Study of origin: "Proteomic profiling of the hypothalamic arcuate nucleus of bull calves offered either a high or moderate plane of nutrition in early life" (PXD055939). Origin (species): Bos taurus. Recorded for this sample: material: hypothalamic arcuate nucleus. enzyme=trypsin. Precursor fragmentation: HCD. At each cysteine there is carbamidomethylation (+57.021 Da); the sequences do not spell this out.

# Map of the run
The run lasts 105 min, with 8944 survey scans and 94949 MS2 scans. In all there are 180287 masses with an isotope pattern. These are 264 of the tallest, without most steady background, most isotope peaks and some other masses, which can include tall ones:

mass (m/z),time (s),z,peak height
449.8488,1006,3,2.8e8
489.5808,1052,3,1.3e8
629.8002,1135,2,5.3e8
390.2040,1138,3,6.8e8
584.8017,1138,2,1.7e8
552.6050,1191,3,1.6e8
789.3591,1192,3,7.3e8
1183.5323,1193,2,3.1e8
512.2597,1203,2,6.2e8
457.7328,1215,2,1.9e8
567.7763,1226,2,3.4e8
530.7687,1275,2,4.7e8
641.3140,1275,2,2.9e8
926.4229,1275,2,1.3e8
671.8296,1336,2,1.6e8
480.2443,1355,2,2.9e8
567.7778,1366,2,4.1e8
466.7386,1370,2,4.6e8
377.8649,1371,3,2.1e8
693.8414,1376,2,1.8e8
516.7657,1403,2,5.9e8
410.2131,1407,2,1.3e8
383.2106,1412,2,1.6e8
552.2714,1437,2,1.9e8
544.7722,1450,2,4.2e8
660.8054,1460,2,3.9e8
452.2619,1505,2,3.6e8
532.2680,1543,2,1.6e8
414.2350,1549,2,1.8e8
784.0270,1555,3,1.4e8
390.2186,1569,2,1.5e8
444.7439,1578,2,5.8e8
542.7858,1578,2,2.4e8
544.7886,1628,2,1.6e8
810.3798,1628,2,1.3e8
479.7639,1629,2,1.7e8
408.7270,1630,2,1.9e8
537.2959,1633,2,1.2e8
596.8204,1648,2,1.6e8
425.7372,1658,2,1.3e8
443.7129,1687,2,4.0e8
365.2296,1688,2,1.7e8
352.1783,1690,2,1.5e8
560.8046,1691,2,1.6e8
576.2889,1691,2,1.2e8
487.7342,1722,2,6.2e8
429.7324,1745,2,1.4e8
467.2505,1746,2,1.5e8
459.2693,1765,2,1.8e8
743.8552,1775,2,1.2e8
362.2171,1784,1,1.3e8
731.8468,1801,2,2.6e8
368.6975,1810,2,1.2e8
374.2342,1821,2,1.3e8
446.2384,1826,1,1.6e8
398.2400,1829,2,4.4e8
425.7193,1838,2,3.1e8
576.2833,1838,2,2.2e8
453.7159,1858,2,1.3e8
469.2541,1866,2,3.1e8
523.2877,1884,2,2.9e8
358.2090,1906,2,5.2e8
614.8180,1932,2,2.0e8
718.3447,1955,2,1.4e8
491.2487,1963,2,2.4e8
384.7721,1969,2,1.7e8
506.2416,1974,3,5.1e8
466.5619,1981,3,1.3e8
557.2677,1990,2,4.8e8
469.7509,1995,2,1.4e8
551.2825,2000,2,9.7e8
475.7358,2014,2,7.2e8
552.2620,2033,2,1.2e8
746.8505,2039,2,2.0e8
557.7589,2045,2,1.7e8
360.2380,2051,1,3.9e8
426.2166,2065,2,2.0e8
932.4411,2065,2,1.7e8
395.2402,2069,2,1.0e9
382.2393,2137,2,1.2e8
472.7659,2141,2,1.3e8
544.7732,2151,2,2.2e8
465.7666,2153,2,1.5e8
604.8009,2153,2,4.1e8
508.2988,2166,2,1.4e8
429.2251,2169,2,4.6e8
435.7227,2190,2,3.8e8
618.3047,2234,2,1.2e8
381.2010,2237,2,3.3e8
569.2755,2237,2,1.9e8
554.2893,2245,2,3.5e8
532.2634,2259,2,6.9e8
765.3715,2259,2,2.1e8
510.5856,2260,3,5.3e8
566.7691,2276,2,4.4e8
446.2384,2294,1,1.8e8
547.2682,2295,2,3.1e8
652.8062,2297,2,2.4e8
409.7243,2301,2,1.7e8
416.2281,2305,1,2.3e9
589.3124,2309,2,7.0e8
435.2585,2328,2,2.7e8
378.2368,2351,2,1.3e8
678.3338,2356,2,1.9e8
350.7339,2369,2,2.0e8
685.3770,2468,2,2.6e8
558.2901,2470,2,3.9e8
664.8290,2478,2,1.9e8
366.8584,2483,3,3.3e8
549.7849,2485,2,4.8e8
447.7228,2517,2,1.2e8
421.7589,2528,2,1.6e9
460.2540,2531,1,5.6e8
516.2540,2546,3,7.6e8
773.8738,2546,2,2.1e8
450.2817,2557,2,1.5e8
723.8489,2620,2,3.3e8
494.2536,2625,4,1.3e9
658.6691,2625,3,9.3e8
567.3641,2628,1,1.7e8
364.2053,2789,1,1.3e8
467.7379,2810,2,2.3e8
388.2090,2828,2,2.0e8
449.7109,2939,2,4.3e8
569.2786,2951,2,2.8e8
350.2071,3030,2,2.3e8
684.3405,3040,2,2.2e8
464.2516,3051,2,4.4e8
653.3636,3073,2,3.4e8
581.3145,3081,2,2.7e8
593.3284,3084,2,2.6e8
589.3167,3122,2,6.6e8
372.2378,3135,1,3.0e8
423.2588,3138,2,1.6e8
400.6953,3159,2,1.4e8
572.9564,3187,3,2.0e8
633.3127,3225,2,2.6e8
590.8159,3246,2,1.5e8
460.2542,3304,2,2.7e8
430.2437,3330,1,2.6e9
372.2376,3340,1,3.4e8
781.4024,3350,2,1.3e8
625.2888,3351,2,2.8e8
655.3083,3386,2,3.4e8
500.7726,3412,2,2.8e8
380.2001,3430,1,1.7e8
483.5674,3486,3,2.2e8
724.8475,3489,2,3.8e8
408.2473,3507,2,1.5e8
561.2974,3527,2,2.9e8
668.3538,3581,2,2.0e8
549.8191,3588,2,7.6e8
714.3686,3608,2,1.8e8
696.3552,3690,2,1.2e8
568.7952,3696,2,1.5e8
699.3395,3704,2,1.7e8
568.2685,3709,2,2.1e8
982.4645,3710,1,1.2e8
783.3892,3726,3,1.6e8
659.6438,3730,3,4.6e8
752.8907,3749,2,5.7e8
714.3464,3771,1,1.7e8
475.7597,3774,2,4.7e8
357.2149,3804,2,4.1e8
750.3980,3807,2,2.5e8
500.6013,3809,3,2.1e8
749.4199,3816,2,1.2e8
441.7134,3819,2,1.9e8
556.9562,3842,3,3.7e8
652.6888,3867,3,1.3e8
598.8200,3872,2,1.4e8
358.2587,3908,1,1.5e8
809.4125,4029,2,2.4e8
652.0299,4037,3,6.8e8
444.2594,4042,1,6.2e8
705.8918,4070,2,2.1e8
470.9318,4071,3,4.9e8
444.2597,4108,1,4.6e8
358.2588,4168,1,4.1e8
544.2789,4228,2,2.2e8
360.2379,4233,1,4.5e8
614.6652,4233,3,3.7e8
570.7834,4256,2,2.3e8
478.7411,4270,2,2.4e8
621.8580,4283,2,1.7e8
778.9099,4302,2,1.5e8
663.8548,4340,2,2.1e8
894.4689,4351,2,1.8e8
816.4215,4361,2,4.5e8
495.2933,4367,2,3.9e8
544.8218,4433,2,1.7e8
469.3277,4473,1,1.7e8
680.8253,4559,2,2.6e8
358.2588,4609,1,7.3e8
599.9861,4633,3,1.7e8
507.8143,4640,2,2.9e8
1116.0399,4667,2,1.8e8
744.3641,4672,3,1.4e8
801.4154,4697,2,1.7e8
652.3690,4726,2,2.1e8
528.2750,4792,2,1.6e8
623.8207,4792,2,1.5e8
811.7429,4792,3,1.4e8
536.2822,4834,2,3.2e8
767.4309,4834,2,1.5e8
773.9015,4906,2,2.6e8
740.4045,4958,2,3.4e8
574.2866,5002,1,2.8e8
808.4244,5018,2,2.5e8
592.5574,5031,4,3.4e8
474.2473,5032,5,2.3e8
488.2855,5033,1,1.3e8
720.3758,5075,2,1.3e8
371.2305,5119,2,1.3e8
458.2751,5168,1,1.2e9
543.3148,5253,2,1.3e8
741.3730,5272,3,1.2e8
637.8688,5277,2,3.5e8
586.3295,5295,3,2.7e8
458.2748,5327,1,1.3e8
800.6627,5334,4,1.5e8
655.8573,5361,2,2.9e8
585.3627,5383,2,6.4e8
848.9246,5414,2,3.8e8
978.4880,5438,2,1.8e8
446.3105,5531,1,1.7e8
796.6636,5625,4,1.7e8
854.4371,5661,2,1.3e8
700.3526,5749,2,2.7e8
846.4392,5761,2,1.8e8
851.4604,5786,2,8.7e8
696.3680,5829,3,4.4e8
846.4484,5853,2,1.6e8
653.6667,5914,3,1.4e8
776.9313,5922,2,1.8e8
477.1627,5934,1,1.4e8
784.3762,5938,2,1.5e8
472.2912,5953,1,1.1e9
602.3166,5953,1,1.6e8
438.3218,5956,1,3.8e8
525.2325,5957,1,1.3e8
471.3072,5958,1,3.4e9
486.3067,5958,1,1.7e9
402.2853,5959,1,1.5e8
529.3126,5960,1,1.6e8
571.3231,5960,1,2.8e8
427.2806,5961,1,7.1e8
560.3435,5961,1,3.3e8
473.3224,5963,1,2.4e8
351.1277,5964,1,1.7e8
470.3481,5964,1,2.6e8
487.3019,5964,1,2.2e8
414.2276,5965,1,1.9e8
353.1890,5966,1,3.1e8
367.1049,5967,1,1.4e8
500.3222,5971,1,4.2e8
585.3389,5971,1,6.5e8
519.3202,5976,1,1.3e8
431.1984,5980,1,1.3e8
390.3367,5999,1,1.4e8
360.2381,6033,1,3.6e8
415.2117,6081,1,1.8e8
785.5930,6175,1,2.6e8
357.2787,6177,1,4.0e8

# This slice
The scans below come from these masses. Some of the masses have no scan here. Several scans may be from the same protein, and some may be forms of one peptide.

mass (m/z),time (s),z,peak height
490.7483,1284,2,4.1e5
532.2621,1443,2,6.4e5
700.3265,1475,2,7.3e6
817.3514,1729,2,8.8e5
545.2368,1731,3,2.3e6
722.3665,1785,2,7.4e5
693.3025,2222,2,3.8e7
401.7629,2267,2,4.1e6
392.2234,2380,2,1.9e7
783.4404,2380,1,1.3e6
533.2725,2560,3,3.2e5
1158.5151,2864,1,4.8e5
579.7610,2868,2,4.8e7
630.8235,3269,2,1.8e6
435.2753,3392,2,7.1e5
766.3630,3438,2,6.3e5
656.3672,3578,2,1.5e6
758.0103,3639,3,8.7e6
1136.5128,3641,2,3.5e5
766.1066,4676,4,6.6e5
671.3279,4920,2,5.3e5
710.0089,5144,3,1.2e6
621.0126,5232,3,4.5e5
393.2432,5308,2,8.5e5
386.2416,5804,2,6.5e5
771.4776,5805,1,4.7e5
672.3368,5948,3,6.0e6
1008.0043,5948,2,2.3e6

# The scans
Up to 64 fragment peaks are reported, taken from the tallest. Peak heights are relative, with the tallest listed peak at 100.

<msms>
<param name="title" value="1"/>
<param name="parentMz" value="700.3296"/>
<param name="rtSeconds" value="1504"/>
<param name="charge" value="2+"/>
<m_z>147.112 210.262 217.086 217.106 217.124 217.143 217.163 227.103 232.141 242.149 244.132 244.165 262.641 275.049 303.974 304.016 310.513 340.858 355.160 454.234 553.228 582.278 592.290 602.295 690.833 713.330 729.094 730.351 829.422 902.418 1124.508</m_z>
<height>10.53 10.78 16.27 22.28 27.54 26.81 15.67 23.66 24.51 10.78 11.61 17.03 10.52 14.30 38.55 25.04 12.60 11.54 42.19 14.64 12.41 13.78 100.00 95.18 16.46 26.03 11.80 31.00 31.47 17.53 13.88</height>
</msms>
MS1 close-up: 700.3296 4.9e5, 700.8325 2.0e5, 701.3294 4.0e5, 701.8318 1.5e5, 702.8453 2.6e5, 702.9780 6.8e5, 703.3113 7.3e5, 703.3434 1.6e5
Possible sequences:
* ESPEQVQPTCPK (confidence 0.99)
Labelled peaks:
| m/z | ion |
|---|---|
| 147.112 | y1 |
| 227.103 | internal PE |
| 244.165 | y2 |
| 355.160 | internal PEQ |
| 553.228 | b5-H2O |
| 592.290 | y10^2+ |
| 602.295 | y5 |
| 713.330 | y6-NH3 |
| 730.351 | y6 |
| 829.422 | y7 |

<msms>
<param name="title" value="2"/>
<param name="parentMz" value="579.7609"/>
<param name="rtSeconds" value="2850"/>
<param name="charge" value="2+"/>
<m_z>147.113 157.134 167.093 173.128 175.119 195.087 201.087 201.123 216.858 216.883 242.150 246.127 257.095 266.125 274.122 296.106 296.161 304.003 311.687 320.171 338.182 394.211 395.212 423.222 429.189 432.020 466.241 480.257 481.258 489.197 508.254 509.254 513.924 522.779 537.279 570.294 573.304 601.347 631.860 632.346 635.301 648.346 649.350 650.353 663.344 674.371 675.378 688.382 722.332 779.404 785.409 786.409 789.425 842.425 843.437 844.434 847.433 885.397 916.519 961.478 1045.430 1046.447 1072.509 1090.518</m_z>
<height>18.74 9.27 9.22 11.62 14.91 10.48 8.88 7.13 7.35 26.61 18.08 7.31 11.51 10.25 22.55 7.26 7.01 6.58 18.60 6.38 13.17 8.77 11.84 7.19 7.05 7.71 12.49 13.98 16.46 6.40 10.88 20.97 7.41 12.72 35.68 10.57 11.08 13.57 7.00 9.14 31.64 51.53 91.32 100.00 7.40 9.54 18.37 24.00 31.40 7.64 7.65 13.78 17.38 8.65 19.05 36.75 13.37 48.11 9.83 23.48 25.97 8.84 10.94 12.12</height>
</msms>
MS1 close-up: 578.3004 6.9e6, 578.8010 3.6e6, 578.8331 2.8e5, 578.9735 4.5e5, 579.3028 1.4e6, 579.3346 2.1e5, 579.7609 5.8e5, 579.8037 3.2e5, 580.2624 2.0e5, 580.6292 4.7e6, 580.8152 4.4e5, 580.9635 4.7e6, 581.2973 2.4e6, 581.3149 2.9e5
Possible sequences:
* ICYSPDFEK (confidence 0.99)
Labelled peaks:
| m/z | ion |
|---|---|
| 147.113 | y1 |
| 246.127 | a2 |
| 274.122 | b2 |
| 423.222 | y3 |
| 635.301 | y5 |
| 722.332 | y6 |
| 885.397 | y7 |
| 1045.430 | y8 |

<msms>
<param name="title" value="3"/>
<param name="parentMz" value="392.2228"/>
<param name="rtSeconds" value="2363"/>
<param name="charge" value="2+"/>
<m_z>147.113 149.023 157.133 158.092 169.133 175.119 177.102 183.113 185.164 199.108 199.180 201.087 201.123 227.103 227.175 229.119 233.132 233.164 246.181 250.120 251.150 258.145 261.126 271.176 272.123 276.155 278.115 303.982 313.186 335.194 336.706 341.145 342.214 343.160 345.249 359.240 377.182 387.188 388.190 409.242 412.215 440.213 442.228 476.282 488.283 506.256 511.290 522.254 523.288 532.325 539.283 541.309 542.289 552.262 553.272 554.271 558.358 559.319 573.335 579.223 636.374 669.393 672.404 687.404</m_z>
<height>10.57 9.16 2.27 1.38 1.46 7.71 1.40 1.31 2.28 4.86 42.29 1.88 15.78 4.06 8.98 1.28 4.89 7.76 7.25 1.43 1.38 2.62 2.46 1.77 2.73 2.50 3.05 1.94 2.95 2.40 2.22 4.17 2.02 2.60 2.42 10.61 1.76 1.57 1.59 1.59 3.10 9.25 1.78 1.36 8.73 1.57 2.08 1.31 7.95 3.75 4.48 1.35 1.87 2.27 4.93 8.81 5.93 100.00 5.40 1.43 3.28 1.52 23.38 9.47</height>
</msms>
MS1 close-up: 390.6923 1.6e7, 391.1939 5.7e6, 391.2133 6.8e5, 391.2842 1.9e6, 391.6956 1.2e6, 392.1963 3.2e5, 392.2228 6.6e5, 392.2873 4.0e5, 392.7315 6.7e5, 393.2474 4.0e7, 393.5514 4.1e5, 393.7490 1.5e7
Possible sequences:
* [Gln->pyro-Glu]-QLAEALR (confidence 0.85)
Labelled peaks:
| m/z | ion |
|---|---|
| 158.092 | y1-NH3 |
| 175.119 | y1 |
| 271.176 | y2-NH3 |
| 272.123 | internal AEA |
| 336.706 | y6^2+ |
| 342.214 | y3-NH3 |
| 359.240 | y3 |
| 488.283 | y4 |
| 541.309 | y5-H2O |
| 542.289 | y5-NH3 |
| 559.319 | y5 |
| 672.404 | y6 |

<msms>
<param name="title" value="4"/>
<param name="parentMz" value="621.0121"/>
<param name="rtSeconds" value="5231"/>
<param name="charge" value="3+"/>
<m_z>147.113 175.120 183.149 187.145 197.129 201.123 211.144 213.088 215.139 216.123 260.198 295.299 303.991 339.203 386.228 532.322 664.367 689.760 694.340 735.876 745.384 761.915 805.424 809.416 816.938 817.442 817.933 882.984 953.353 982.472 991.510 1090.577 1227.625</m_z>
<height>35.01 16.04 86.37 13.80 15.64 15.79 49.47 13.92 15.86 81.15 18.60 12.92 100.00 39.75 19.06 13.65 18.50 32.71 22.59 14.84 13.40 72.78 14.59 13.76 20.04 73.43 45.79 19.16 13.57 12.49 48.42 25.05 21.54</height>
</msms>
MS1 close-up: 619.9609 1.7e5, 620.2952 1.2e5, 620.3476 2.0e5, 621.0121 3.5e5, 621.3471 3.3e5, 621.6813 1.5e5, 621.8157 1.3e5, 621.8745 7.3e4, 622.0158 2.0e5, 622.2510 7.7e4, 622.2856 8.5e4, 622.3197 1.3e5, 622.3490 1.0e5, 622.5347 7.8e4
Possible sequences:
* PLQPVVHVWDSETLLK (confidence 0.99)
Labelled peaks:
| m/z | ion |
|---|---|
| 147.113 | y1 |
| 183.149 | a2 |
| 187.145 | y3^2+ |
| 197.129 | internal PV |
| 211.144 | b2 |
| 215.139 | internal TL |
| 260.198 | y2 |
| 339.203 | b3 |
| 386.228 | b7^2+ |
| 532.322 | internal PVVHV |
| 735.876 | b13-H2O^2+ |
| 761.915 | y13^2+ |
| 805.424 | y7 |
| 816.938 | y14-H2O^2+ |
| 817.442 | y14-NH3^2+ |
| 991.510 | y8 |
| 1090.577 | y9 |
| 1227.625 | y10 |

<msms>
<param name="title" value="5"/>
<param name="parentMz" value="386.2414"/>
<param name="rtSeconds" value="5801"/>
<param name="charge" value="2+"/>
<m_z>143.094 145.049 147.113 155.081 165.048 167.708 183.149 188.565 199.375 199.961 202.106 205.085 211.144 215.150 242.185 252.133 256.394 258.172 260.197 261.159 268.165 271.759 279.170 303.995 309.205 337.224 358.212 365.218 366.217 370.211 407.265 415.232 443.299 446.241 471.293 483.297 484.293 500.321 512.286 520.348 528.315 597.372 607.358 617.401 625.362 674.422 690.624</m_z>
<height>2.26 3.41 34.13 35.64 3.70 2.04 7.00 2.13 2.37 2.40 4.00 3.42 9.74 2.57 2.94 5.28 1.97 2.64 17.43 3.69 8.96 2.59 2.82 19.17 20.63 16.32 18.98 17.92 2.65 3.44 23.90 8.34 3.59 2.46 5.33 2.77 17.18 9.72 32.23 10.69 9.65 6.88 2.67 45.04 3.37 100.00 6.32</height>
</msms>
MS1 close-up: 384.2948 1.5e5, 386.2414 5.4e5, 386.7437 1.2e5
Possible sequences:
* PGPLFLK (confidence 0.99)
Labelled peaks:
| m/z | ion |
|---|---|
| 147.113 | y1 |
| 155.081 | b2 |
| 183.149 | internal PL-CO |
| 211.144 | internal PL |
| 242.185 | y2-H2O |
| 252.133 | b3 |
| 260.197 | y2 |
| 261.159 | internal LF |
| 268.165 | internal GPL |
| 309.205 | y5^2+ |
| 337.224 | a4 |
| 358.212 | internal PLF |
| 365.218 | b4 |
| 407.265 | y3 |
| 415.232 | internal GPLF |
| 471.293 | internal PLFL |
| 484.293 | a5 |
| 512.286 | b5 |
| 520.348 | y4 |
| 607.358 | b6-H2O |
| 617.401 | y5 |
| 674.422 | y6 |

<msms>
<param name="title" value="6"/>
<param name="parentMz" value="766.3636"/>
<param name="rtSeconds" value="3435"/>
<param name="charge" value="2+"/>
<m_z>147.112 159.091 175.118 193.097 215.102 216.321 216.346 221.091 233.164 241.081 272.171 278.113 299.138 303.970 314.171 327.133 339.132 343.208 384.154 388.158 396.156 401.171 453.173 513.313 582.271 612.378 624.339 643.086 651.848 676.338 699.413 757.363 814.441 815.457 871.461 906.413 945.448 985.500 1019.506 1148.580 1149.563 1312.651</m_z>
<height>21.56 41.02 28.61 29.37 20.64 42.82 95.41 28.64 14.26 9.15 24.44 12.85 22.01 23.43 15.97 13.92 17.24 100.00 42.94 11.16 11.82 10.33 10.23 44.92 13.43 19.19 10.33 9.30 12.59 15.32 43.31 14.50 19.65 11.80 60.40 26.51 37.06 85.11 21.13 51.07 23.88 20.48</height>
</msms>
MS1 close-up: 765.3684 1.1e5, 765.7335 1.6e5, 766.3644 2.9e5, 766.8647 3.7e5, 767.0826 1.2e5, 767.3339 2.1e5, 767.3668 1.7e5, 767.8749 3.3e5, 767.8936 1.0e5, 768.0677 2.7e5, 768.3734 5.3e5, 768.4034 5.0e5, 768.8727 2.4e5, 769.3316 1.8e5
Possible sequences:
* GYYYNGDSVGLPAR (confidence 0.99)
Labelled peaks:
| m/z | ion |
|---|---|
| 175.118 | y1 |
| 193.097 | a2 |
| 221.091 | b2 |
| 278.113 | internal YN |
| 299.138 | internal YY-CO |
| 327.133 | internal YY |
| 343.208 | y3 |
| 384.154 | b3 |
| 513.313 | y5 |
| 612.378 | y6 |
| 699.413 | y7 |
| 814.441 | y8 |
| 871.461 | y9 |
| 985.500 | y10 |

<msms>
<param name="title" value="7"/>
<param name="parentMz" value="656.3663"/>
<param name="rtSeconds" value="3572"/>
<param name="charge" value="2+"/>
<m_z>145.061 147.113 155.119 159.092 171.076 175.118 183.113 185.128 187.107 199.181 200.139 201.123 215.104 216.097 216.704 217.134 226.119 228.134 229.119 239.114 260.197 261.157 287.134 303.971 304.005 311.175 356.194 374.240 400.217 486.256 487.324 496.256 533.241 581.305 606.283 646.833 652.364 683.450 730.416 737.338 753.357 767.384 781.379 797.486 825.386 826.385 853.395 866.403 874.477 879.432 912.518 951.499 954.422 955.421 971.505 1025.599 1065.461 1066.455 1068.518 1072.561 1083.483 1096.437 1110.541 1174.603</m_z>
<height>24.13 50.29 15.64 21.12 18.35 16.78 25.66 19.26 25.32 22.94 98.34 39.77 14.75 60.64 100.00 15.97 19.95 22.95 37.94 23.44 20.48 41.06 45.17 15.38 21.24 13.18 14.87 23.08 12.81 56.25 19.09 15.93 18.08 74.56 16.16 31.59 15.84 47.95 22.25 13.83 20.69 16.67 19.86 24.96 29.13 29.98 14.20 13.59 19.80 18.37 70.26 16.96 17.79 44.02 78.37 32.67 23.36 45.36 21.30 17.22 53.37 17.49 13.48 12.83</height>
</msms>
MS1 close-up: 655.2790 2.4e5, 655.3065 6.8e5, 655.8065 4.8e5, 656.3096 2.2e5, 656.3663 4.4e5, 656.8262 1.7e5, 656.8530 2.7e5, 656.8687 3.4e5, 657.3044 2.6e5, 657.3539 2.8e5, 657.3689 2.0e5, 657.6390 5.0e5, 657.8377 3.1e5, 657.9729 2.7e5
Possible sequences:
* SGAALDNPVLLNK (confidence 0.99)
Labelled peaks:
| m/z | ion |
|---|---|
| 145.061 | b2 |
| 147.113 | y1 |
| 216.097 | b3 |
| 261.157 | y2 |
| 287.134 | b4 |
| 374.240 | y3 |
| 400.217 | b5 |
| 487.324 | y4 |
| 683.450 | y6 |
| 797.486 | y7 |
| 912.518 | y8 |
| 1025.599 | y9 |

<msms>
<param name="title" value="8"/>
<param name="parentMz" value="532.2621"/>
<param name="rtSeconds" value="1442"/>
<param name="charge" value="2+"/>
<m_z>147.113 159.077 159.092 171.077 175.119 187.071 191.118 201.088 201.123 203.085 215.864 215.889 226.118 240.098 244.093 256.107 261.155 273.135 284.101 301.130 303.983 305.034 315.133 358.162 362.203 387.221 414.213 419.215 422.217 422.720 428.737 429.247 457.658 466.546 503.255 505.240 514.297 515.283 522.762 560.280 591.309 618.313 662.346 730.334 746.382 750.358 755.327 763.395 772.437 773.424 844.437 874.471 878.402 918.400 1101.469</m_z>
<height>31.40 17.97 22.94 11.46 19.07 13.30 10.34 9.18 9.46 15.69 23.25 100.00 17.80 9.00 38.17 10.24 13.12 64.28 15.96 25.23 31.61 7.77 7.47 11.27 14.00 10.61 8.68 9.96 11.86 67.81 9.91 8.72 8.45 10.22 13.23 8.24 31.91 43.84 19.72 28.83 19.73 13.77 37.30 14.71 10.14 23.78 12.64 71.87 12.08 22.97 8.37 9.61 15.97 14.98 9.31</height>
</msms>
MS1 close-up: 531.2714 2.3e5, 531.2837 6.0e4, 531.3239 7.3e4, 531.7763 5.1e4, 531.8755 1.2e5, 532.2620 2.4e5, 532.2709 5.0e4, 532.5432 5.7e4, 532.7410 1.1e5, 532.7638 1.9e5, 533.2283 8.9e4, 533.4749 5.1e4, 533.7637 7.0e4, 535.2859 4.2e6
Possible sequences:
* NWTAGTATNK (confidence 0.99)
Labelled peaks:
| m/z | ion |
|---|---|
| 147.113 | y1 |
| 159.092 | immonium W |
| 261.155 | y2 |
| 273.135 | a2 |
| 284.101 | b2-NH3 |
| 301.130 | b2 |
| 362.203 | y3 |
| 591.309 | y6 |
| 662.346 | y7 |
| 763.395 | y8 |

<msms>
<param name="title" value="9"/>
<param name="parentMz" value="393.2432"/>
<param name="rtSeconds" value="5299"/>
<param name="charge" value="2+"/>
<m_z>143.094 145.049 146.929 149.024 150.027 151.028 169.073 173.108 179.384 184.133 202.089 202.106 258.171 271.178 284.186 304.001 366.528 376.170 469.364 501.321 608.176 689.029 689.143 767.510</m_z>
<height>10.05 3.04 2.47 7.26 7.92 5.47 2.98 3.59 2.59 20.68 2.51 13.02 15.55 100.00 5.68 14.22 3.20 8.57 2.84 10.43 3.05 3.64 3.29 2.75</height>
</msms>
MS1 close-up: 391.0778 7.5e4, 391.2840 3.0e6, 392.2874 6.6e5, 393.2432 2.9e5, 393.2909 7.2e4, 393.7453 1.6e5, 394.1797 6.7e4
Possible sequences: no reliable match

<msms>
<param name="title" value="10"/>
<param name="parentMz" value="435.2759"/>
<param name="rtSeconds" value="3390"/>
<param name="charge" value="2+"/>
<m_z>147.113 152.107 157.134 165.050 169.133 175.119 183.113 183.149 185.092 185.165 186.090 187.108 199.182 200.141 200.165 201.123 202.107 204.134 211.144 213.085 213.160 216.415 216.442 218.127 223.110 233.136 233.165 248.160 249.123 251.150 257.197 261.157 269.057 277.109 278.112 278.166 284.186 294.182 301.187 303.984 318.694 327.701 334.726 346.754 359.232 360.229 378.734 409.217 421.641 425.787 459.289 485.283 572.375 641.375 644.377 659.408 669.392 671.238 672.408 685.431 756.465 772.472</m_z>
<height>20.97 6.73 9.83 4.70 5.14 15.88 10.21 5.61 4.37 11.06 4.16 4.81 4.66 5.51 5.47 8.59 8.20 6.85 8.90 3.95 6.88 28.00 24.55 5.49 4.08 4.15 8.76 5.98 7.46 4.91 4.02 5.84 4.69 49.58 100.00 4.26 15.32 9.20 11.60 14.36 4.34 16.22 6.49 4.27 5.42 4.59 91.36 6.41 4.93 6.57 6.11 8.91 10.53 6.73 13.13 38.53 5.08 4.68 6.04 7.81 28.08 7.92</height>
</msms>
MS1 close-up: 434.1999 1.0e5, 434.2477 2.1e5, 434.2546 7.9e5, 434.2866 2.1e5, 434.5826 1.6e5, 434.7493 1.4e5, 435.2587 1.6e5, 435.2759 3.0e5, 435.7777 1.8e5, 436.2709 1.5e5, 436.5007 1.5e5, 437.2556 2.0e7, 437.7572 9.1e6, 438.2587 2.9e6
Possible sequences:
* IPSLVNVK (confidence 0.99)
Labelled peaks:
| m/z | ion |
|---|---|
| 147.113 | y1 |
| 183.149 | a2 |
| 211.144 | b2 |
| 360.229 | y3 |
| 378.734 | y7^2+ |
| 459.289 | y4 |
| 572.375 | y5 |
| 659.408 | y6 |
| 756.465 | y7 |

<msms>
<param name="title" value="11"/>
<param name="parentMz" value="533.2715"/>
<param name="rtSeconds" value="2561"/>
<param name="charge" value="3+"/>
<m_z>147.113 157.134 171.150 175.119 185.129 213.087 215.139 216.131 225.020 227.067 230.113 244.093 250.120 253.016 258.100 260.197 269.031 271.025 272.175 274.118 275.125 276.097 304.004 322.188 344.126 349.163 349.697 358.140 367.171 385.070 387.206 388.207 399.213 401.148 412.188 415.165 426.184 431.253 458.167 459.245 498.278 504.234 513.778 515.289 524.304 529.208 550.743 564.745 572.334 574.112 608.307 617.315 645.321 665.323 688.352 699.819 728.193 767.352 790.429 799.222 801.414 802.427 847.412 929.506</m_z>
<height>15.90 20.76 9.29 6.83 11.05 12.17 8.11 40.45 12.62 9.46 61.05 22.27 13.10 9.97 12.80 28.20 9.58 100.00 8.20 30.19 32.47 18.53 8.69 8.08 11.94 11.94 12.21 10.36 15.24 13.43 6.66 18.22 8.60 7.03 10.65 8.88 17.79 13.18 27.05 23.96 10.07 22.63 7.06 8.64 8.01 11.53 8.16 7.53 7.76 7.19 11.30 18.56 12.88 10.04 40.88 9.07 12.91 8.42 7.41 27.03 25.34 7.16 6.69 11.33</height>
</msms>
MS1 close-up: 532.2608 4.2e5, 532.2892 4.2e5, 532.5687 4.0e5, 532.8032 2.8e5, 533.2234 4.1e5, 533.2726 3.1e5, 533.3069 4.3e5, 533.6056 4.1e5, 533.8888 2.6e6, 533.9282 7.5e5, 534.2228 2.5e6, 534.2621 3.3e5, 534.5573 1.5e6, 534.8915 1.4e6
Possible sequences:
* GGEGGRGPREGLAGNGR with an M+1 precursor (confidence 0.60)
Labelled peaks:
| m/z | ion |
|---|---|
| 175.119 | y1 |
| 244.093 | b3 |
| 358.140 | b5 |
| 387.206 | y8^2+ |
| 513.778 | y10^2+ |
| 617.315 | b14-H2O^2+ |
| 929.506 | y9 |

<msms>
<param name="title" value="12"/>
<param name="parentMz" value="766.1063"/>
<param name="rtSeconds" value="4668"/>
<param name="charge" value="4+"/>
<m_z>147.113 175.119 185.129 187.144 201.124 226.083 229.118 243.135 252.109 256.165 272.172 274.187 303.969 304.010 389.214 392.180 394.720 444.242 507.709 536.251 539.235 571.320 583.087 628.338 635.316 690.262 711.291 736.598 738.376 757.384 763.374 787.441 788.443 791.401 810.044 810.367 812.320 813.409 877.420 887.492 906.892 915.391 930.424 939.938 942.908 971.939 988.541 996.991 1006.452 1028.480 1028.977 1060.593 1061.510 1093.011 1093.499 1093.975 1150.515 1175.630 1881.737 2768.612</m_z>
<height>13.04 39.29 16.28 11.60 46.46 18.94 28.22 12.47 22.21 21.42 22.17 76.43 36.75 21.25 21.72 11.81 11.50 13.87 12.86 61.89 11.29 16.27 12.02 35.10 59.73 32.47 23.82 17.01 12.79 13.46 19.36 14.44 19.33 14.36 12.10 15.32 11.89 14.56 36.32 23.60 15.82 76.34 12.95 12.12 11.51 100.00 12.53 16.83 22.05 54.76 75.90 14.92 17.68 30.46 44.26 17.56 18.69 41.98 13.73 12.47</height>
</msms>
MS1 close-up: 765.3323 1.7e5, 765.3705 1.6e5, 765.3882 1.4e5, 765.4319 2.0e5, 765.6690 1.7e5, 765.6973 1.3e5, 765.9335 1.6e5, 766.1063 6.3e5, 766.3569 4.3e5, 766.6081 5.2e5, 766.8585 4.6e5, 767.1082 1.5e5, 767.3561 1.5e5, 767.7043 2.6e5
Possible sequences:
* HNLCGETEEEM[Oxidation]IRVDILENQVM[Oxidation]DVR (confidence 0.99)
Labelled peaks:
| m/z | ion |
|---|---|
| 175.119 | y1 |
| 201.124 | internal DI-CO |
| 229.118 | internal DI |
| 243.135 | internal LE |
| 252.109 | b2 |
| 274.187 | y2 |
| 389.214 | y3 |
| 536.251 | y4 |
| 539.235 | b13^3+ |
| 571.320 | y5-CH4SO |
| 635.316 | y5 |
| 711.291 | b6 |
| 763.374 | y6 |
| 812.320 | b7 |
| 877.420 | y7 |
| 906.892 | b15-NH3^2+ |
| 915.391 | b15^2+ |
| 971.939 | b16^2+ |
| 1006.452 | y8 |
| 1028.480 | b17^2+ |
| 1028.977 | b17^2+ 13C |
| 1093.011 | b18^2+ |

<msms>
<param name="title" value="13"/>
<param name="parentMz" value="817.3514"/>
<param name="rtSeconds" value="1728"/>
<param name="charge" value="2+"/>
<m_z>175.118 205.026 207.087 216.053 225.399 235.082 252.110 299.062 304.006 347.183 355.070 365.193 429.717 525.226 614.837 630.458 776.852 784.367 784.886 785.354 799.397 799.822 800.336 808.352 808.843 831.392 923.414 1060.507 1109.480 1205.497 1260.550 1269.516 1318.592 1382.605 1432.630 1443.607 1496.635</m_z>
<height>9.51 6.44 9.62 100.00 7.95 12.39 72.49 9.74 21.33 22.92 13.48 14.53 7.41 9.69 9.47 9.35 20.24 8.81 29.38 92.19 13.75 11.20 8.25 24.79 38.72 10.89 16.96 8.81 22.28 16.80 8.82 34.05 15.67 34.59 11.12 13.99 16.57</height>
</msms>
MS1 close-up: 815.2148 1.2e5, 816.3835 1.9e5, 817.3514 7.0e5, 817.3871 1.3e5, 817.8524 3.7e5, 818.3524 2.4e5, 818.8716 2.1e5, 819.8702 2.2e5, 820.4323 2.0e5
Possible sequences:
* HNLCGETEEEM[Oxidation]IR (confidence 0.99)
Labelled peaks:
| m/z | ion |
|---|---|
| 175.118 | y1 |
| 235.082 | b2-NH3 |
| 252.110 | b2 |
| 347.183 | b3-H2O |
| 365.193 | b3 |
| 525.226 | b4 |
| 785.354 | precursor-CH4SO^2+ |
| 808.352 | precursor-H2O^2+ |
| 808.843 | precursor-NH3^2+ |
| 923.414 | y7 |
| 1109.480 | y9 |
| 1269.516 | y10 |
| 1318.592 | y11-CH4SO |
| 1382.605 | y11 |
| 1432.630 | y12-CH4SO |
| 1496.635 | y12 |

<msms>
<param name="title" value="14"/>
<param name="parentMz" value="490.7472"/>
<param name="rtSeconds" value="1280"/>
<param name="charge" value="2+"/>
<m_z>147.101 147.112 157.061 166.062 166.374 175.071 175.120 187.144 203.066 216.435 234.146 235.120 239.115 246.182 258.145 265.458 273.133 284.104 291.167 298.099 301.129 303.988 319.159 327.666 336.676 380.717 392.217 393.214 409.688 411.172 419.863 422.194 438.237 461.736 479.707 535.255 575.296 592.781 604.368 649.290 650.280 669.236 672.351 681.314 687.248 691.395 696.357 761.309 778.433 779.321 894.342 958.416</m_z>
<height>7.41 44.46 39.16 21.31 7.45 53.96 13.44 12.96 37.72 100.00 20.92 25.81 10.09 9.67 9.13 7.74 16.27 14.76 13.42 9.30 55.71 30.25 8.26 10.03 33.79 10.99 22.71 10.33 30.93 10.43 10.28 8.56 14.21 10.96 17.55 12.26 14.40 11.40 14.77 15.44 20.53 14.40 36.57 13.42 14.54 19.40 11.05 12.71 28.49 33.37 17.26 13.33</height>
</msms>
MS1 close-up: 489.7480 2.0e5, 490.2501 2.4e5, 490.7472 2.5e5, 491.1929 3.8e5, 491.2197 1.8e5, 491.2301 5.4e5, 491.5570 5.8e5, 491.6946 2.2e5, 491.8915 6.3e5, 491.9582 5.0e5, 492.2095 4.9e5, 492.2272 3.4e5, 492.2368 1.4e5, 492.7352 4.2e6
Possible sequences:
* DSSSIVTSGK (confidence 0.99)
Labelled peaks:
| m/z | ion |
|---|---|
| 147.112 | y1 |
| 175.071 | a2 |
| 203.066 | b2 |
| 291.167 | y3 |
| 380.717 | y8-H2O^2+ |
| 392.217 | y4 |
| 604.368 | y6 |
| 691.395 | y7 |
| 778.433 | y8 |

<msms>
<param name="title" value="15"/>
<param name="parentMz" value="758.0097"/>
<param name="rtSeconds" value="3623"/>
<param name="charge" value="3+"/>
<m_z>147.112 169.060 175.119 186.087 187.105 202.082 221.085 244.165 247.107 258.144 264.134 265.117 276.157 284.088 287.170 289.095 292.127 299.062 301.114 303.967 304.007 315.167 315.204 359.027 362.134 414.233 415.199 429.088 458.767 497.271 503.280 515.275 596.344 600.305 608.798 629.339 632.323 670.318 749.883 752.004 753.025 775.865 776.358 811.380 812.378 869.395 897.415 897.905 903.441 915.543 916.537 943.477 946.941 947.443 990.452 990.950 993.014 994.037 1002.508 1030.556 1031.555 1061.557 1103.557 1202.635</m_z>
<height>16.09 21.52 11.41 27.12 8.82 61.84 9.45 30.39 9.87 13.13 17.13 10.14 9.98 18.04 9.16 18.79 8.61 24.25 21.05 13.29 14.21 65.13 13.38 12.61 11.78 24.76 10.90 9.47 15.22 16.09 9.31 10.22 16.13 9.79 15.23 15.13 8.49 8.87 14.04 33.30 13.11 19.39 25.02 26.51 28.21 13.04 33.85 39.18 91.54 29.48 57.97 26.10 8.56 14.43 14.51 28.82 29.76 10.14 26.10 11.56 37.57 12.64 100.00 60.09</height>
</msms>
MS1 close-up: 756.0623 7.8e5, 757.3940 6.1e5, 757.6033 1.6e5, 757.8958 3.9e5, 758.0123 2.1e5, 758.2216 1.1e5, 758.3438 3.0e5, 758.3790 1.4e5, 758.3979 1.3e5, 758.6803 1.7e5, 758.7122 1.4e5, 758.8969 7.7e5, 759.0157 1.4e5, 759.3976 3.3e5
Possible sequences:
* QYSVGDAPDYDRSQWLDEK (confidence 0.98)
Labelled peaks:
| m/z | ion |
|---|---|
| 147.112 | y1 |
| 258.144 | y2-H2O |
| 264.134 | a2 |
| 276.157 | y2 |
| 292.127 | b2 |
| 362.134 | b3-NH3 |
| 670.318 | y10^2+ |
| 752.004 | precursor-H2O^3+ |
| 776.358 | y12^2+ |
| 869.395 | y14^2+ |
| 897.905 | y15^2+ |
| 947.443 | y16^2+ |
| 990.950 | y17^2+ |
| 1061.557 | y8 |
Likely also present: SNIVTVGDVEEINK, charge 2, m/z 758.90; its peaks: b2 202.082, b3 315.167, b4 414.233, y4 503.280, y5 632.323, y8 903.441, y9 1002.508, y10 1103.557, y11 1202.635

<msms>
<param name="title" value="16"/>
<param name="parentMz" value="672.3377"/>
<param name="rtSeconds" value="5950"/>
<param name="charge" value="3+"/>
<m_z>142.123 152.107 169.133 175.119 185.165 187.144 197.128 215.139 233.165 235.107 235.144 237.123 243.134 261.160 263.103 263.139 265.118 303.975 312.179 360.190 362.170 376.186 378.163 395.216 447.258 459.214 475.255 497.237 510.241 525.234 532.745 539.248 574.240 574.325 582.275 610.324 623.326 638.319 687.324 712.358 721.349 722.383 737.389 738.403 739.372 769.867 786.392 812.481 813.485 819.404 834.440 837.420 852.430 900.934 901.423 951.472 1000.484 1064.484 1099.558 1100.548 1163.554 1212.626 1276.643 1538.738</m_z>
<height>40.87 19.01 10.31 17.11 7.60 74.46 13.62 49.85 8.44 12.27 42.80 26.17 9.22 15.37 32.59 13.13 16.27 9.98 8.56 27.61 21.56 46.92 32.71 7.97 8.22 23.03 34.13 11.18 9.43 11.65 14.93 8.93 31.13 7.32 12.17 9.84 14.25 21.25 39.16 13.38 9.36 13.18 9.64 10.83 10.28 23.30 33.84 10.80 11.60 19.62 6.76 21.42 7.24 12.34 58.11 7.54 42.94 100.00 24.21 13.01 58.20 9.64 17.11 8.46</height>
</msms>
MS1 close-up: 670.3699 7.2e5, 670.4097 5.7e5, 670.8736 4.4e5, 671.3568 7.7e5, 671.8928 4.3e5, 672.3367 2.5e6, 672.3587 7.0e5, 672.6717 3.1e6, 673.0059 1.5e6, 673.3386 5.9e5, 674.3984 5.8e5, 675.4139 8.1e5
Possible sequences:
* LTYVDFLVYDVLDM[Oxidation]HR (confidence 0.99)
Labelled peaks:
| m/z | ion |
|---|---|
| 175.119 | y1 |
| 187.144 | a2 |
| 197.128 | b2-H2O |
| 215.139 | b2 |
| 233.165 | internal FL-CO |
| 235.107 | internal DF-CO |
| 235.144 | internal YV-CO |
| 237.123 | internal TY-CO |
| 261.160 | internal FL |
| 263.103 | internal DF |
| 263.139 | internal YV |
| 265.118 | internal TY |
| 312.179 | y2 |
| 360.190 | b3-H2O |
| 362.170 | internal VDF |
| 376.186 | internal DFL |
| 378.163 | internal YVD |
| 395.216 | y3-CH4SO |
| 459.214 | y3 |
| 475.255 | internal VDFL |
| 510.241 | y4-CH4SO |
| 525.234 | internal YVDF |
| 532.745 | y8^2+ |
| 574.240 | y4 |
| 582.275 | y9^2+ |
| 623.326 | y5-CH4SO |
| 687.324 | y5 |
| 712.358 | y11^2+ |
| 721.349 | b6-H2O |
| 739.372 | b6 |
| 769.867 | y12^2+ |
| 786.392 | y6 |
| 819.404 | y13^2+ |
| 834.440 | b7-H2O |
| 837.420 | y7-CH4SO |
| 900.934 | y14^2+ |
| 901.423 | y7 |
| 1000.484 | y8-CH4SO |
| 1064.484 | y8 |
| 1099.558 | y9-CH4SO |
| 1163.554 | y9 |
| 1276.643 | y10 |
| 1538.738 | y12 |

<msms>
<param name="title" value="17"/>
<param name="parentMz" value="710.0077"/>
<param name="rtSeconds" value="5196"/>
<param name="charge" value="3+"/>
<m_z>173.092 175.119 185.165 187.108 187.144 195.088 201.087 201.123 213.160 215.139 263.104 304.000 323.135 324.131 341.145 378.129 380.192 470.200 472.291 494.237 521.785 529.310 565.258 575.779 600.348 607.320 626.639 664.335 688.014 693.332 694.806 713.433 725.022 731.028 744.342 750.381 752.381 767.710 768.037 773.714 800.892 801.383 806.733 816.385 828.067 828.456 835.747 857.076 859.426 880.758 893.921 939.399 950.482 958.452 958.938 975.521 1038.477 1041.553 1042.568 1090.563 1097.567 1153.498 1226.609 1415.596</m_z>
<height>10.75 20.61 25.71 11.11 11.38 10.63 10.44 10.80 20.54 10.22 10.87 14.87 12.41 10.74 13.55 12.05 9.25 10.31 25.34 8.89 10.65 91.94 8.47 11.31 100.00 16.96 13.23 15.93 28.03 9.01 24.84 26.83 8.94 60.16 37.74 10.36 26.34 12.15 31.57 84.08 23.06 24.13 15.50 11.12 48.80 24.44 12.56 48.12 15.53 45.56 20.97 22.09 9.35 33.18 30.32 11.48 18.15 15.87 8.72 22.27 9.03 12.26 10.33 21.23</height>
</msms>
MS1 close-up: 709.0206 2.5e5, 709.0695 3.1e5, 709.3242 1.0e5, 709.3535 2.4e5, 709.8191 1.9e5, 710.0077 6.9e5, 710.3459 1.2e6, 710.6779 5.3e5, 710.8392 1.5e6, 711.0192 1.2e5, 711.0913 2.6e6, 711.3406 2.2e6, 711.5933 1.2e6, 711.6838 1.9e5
Possible sequences:
* EHINLGCDVDFDIAGPSIR (confidence 0.98)
Labelled peaks:
| m/z | ion |
|---|---|
| 175.119 | y1 |
| 378.129 | internal DFD |
| 380.192 | b3 |
| 470.200 | b8^2+ |
| 472.291 | y4 |
| 494.237 | b4 |
| 529.310 | y5 |
| 600.348 | y6 |
| 607.320 | b5 |
| 664.335 | b6 |
| 713.433 | y7 |
| 828.456 | y8 |
| 939.399 | b8 |
| 975.521 | y9 |
| 1038.477 | b9 |
| 1090.563 | y10 |
| 1153.498 | b10 |
| 1415.596 | b12 |

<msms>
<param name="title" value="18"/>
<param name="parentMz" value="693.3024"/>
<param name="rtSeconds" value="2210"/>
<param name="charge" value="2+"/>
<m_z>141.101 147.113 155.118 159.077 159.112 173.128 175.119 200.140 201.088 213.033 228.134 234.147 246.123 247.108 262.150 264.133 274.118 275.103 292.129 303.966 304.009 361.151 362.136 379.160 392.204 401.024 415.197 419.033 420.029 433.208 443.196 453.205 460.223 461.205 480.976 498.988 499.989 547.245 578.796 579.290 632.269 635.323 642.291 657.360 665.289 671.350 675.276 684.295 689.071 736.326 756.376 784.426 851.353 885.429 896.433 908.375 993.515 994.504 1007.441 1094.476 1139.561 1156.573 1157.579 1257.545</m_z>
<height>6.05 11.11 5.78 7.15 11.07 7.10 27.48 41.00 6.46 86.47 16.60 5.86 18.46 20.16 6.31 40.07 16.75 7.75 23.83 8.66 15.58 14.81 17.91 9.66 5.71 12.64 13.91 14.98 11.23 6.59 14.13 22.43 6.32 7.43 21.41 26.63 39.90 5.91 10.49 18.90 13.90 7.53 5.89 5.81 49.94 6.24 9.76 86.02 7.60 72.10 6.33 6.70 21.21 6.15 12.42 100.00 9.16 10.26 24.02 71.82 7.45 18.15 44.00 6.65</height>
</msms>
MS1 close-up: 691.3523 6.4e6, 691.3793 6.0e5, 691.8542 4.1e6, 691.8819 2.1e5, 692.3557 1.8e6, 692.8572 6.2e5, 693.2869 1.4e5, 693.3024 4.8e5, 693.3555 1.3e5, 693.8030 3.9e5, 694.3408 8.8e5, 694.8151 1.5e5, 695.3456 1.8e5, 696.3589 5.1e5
Possible sequences:
* QYSVGDAPDYDR (confidence 0.99)
Labelled peaks:
| m/z | ion |
|---|---|
| 175.119 | y1 |
| 264.133 | a2 |
| 274.118 | b2-H2O |
| 275.103 | b2-NH3 |
| 292.129 | b2 |
| 361.151 | b3-H2O |
| 362.136 | b3-NH3 |
| 379.160 | b3 |
| 453.205 | y3 |
| 460.223 | b4-H2O |
| 461.205 | b4-NH3 |
| 632.269 | b6-H2O |
| 665.289 | y5 |
| 684.295 | precursor-H2O^2+ |
| 736.326 | y6 |
| 851.353 | y7 |
| 908.375 | y8 |
| 1007.441 | y9 |
| 1094.476 | y10 |
| 1257.545 | y11 |

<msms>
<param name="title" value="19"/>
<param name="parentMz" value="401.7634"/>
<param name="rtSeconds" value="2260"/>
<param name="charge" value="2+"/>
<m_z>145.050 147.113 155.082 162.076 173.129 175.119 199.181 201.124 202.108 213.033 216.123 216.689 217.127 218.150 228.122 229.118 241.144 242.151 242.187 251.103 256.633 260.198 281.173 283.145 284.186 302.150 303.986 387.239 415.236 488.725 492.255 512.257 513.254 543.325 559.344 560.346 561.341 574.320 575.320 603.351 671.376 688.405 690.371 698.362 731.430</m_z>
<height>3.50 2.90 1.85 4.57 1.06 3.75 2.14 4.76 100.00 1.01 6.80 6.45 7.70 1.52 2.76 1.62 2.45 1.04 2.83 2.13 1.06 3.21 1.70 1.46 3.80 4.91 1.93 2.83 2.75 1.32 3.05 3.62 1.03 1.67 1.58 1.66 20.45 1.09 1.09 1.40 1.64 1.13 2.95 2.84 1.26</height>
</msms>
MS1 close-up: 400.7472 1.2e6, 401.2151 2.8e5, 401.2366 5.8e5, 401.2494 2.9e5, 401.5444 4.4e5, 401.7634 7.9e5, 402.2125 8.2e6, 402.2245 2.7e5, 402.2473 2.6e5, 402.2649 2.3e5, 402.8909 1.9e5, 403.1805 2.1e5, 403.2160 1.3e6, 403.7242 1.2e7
Possible sequences:
* LKPGFLK (confidence 0.75)
Labelled peaks:
| m/z | ion |
|---|---|
| 147.113 | y1 |
| 242.187 | b2 |
| 260.198 | y2 |
| 281.173 | y5^2+ |
| 543.325 | b5 |
| 561.341 | y5 |

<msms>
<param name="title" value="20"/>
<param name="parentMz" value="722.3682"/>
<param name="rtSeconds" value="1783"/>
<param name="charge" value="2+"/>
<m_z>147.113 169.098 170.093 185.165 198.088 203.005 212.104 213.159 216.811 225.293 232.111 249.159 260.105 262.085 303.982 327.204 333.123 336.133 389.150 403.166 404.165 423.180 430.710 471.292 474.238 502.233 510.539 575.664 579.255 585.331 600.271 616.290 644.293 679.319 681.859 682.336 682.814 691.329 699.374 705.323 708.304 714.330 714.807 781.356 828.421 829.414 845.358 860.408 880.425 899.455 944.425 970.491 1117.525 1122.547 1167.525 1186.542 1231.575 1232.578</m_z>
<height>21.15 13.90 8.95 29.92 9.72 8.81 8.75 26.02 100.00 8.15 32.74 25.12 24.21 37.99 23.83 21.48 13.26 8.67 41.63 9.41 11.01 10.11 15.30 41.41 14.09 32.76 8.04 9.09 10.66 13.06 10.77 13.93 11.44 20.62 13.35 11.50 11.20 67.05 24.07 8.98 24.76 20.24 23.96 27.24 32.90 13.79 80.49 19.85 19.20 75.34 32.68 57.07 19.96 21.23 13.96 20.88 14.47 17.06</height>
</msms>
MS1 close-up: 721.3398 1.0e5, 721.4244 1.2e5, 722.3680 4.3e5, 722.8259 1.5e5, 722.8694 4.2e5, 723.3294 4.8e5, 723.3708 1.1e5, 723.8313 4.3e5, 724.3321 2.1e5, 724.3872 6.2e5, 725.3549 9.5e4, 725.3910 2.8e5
Possible sequences:
* VLNM[Oxidation]AAENNPNIK (confidence 0.99)
Labelled peaks:
| m/z | ion |
|---|---|
| 147.113 | y1 |
| 185.165 | a2 |
| 213.159 | b2 |
| 327.204 | b3 |
| 333.123 | internal NM[Oxidation]A |
| 471.292 | y4 |
| 474.238 | b4 |
| 585.331 | y5 |
| 616.290 | y11^2+ |
| 699.374 | y6 |
| 828.421 | y7 |
| 899.455 | y8 |
| 970.491 | y9 |
| 1117.525 | y10 |
| 1167.525 | b11-NH3 |
| 1231.575 | y11 |
| 1232.578 | y11 13C |

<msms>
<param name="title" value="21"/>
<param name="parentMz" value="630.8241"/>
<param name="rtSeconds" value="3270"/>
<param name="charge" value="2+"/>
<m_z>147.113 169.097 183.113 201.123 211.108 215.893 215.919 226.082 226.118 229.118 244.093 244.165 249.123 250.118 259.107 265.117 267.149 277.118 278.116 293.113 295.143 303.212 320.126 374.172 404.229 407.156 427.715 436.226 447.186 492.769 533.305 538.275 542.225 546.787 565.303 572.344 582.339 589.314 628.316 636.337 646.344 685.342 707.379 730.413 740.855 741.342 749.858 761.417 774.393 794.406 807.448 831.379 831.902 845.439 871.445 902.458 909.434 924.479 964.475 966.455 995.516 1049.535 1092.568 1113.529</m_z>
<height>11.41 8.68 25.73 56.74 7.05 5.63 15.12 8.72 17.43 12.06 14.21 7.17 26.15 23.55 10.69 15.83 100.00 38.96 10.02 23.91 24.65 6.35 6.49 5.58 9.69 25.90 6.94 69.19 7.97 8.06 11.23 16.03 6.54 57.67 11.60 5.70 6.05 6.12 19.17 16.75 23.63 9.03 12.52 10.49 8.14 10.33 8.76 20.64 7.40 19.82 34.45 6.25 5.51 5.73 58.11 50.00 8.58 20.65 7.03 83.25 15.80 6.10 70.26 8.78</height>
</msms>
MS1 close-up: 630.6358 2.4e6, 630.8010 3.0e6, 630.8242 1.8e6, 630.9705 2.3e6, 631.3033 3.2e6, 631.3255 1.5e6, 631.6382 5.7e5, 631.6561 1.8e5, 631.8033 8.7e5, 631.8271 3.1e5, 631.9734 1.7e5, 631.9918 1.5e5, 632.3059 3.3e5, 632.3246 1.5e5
Possible sequences:
* EFLPQGPVAM[Oxidation]R (confidence 0.99)
Labelled peaks:
| m/z | ion |
|---|---|
| 249.123 | a2 |
| 259.107 | b2-H2O |
| 277.118 | b2 |
| 404.229 | y8-CH4SO^2+ |
| 427.715 | y8-NH3^2+ |
| 436.226 | y8^2+ |
| 492.769 | y9^2+ |
| 582.339 | y6-CH4SO |
| 589.314 | y5 |
| 646.344 | y6 |
| 774.393 | y7 |
| 807.448 | y8-CH4SO |
| 871.445 | y8 |
Likely also present: FFGDSAASM[Oxidation]AIK, charge 2, m/z 630.80; its peaks: y1 147.113, b2 295.143, y5 565.303, y6 636.337, y7 707.379, y8 794.406, y9 909.434, y10 966.455, y11 1113.529

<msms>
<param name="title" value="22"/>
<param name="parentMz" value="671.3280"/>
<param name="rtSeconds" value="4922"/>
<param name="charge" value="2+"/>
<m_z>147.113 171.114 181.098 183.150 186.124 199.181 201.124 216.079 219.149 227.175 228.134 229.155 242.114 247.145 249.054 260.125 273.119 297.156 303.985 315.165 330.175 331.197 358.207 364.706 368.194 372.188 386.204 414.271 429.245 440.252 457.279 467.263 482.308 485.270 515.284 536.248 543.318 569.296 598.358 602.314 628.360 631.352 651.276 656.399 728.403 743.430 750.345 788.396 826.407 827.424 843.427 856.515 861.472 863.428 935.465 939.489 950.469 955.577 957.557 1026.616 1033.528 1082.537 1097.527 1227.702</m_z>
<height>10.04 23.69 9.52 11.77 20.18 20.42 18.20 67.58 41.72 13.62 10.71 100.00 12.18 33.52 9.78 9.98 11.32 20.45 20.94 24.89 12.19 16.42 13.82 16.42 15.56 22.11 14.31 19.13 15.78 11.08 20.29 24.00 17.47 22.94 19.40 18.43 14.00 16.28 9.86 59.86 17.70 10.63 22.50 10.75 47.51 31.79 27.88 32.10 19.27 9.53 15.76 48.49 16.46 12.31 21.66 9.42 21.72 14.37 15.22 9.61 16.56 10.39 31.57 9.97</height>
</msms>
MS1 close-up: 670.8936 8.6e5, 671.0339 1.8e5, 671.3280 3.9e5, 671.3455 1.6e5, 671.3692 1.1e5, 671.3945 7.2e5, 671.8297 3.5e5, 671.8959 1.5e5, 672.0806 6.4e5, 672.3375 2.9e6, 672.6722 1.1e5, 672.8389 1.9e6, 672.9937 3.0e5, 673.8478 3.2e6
Possible sequences:
* TGTFFWPGSDVK (confidence 0.90)
Labelled peaks:
| m/z | ion |
|---|---|
| 147.113 | y1 |
| 229.155 | y2-NH3 |
| 242.114 | b3-H2O |
| 260.125 | b3 |
| 536.248 | b5-H2O |
| 602.314 | y6 |
| 788.396 | y7 |
| 935.465 | y8 |
| 1082.537 | y9 |
Likely also present: LGGSAVISLEGKPL, charge 2, m/z 670.89; its peaks: b2 171.114, b3 228.134, b4 315.165, b5 386.204, y4 414.271, b6 485.270, y5 543.318, b7 598.358, y6 656.399, y7 743.430, y8 856.515, y10 1026.616, y13 1227.702

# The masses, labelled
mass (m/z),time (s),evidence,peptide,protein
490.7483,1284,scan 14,DSSSIVTSGK,EML3
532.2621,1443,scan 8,NWTAGTATNK,SERINC5
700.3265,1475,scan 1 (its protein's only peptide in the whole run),ESPEQVQPTCPK,TSPAN2 (rests on one peptide)
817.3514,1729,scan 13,HNLCGETEEEM[Oxidation]IR,GSTM1
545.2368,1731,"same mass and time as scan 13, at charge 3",HNLCGETEEEM[Oxidation]IR,GSTM1
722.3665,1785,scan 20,VLNM[Oxidation]AAENNPNIK,NRXN3
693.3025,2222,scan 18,QYSVGDAPDYDR,GSTM1
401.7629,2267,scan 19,LKPGFLK (uncertain),"GSTM1, if the peptide is right"
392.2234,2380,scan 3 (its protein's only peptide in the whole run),[Gln->pyro-Glu]-QLAEALR,LRRC73 (rests on one peptide)
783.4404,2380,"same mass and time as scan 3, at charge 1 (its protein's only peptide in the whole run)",[Gln->pyro-Glu]-QLAEALR,LRRC73 (rests on one peptide)
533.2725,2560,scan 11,GGEGGRGPREGLAGNGR with an M+1 precursor (uncertain),"ENPP1, if the peptide is right"
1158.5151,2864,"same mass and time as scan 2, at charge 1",ICYSPDFEK,GSTM1
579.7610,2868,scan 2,ICYSPDFEK,GSTM1
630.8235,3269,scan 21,EFLPQGPVAM[Oxidation]R,AUH
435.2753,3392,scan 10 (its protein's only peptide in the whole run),IPSLVNVK,Small membrane A-kinase anchor protein (Q3SZY8) (rests on one peptide)
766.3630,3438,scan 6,GYYYNGDSVGLPAR,ATG7
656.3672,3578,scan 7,SGAALDNPVLLNK,ATG7
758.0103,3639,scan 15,QYSVGDAPDYDRSQWLDEK,GSTM1 (or a close relative)
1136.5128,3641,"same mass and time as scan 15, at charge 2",QYSVGDAPDYDRSQWLDEK,GSTM1 (or a close relative)
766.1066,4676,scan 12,HNLCGETEEEM[Oxidation]IRVDILENQVM[Oxidation]DVR,GSTM1
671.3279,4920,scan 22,TGTFFWPGSDVK,ENPP1
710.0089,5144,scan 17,EHINLGCDVDFDIAGPSIR,VDAC1
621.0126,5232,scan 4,PLQPVVHVWDSETLLK,EML3
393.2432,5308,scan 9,unknown,-
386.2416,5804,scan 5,PGPLFLK,a variant or close relative of GSTM1
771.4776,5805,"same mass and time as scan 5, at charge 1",PGPLFLK,a variant or close relative of GSTM1
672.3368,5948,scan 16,LTYVDFLVYDVLDM[Oxidation]HR,GSTM1
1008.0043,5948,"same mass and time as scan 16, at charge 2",LTYVDFLVYDVLDM[Oxidation]HR,GSTM1

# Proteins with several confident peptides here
- Scans 2, 5, 12, 13, 15, 16 and 18: 7 peptides of Glutathione S-transferase Mu 1 (GSTM1, Q9N0V4) or of its close relatives. Scan 19 may belong here too.
- Scans 4 and 14: 2 peptides of Echinoderm microtubule-associated protein-like 3 (EML3, F6RJ80). These scans cover residues 355-370 and 438-447 of its 917 residues.
- Scans 6 and 7: 2 peptides of Ubiquitin-like modifier-activating enzyme ATG7 (ATG7, A0AAA9T663). These scans cover residues 49-62 and 118-130 of its 745 residues.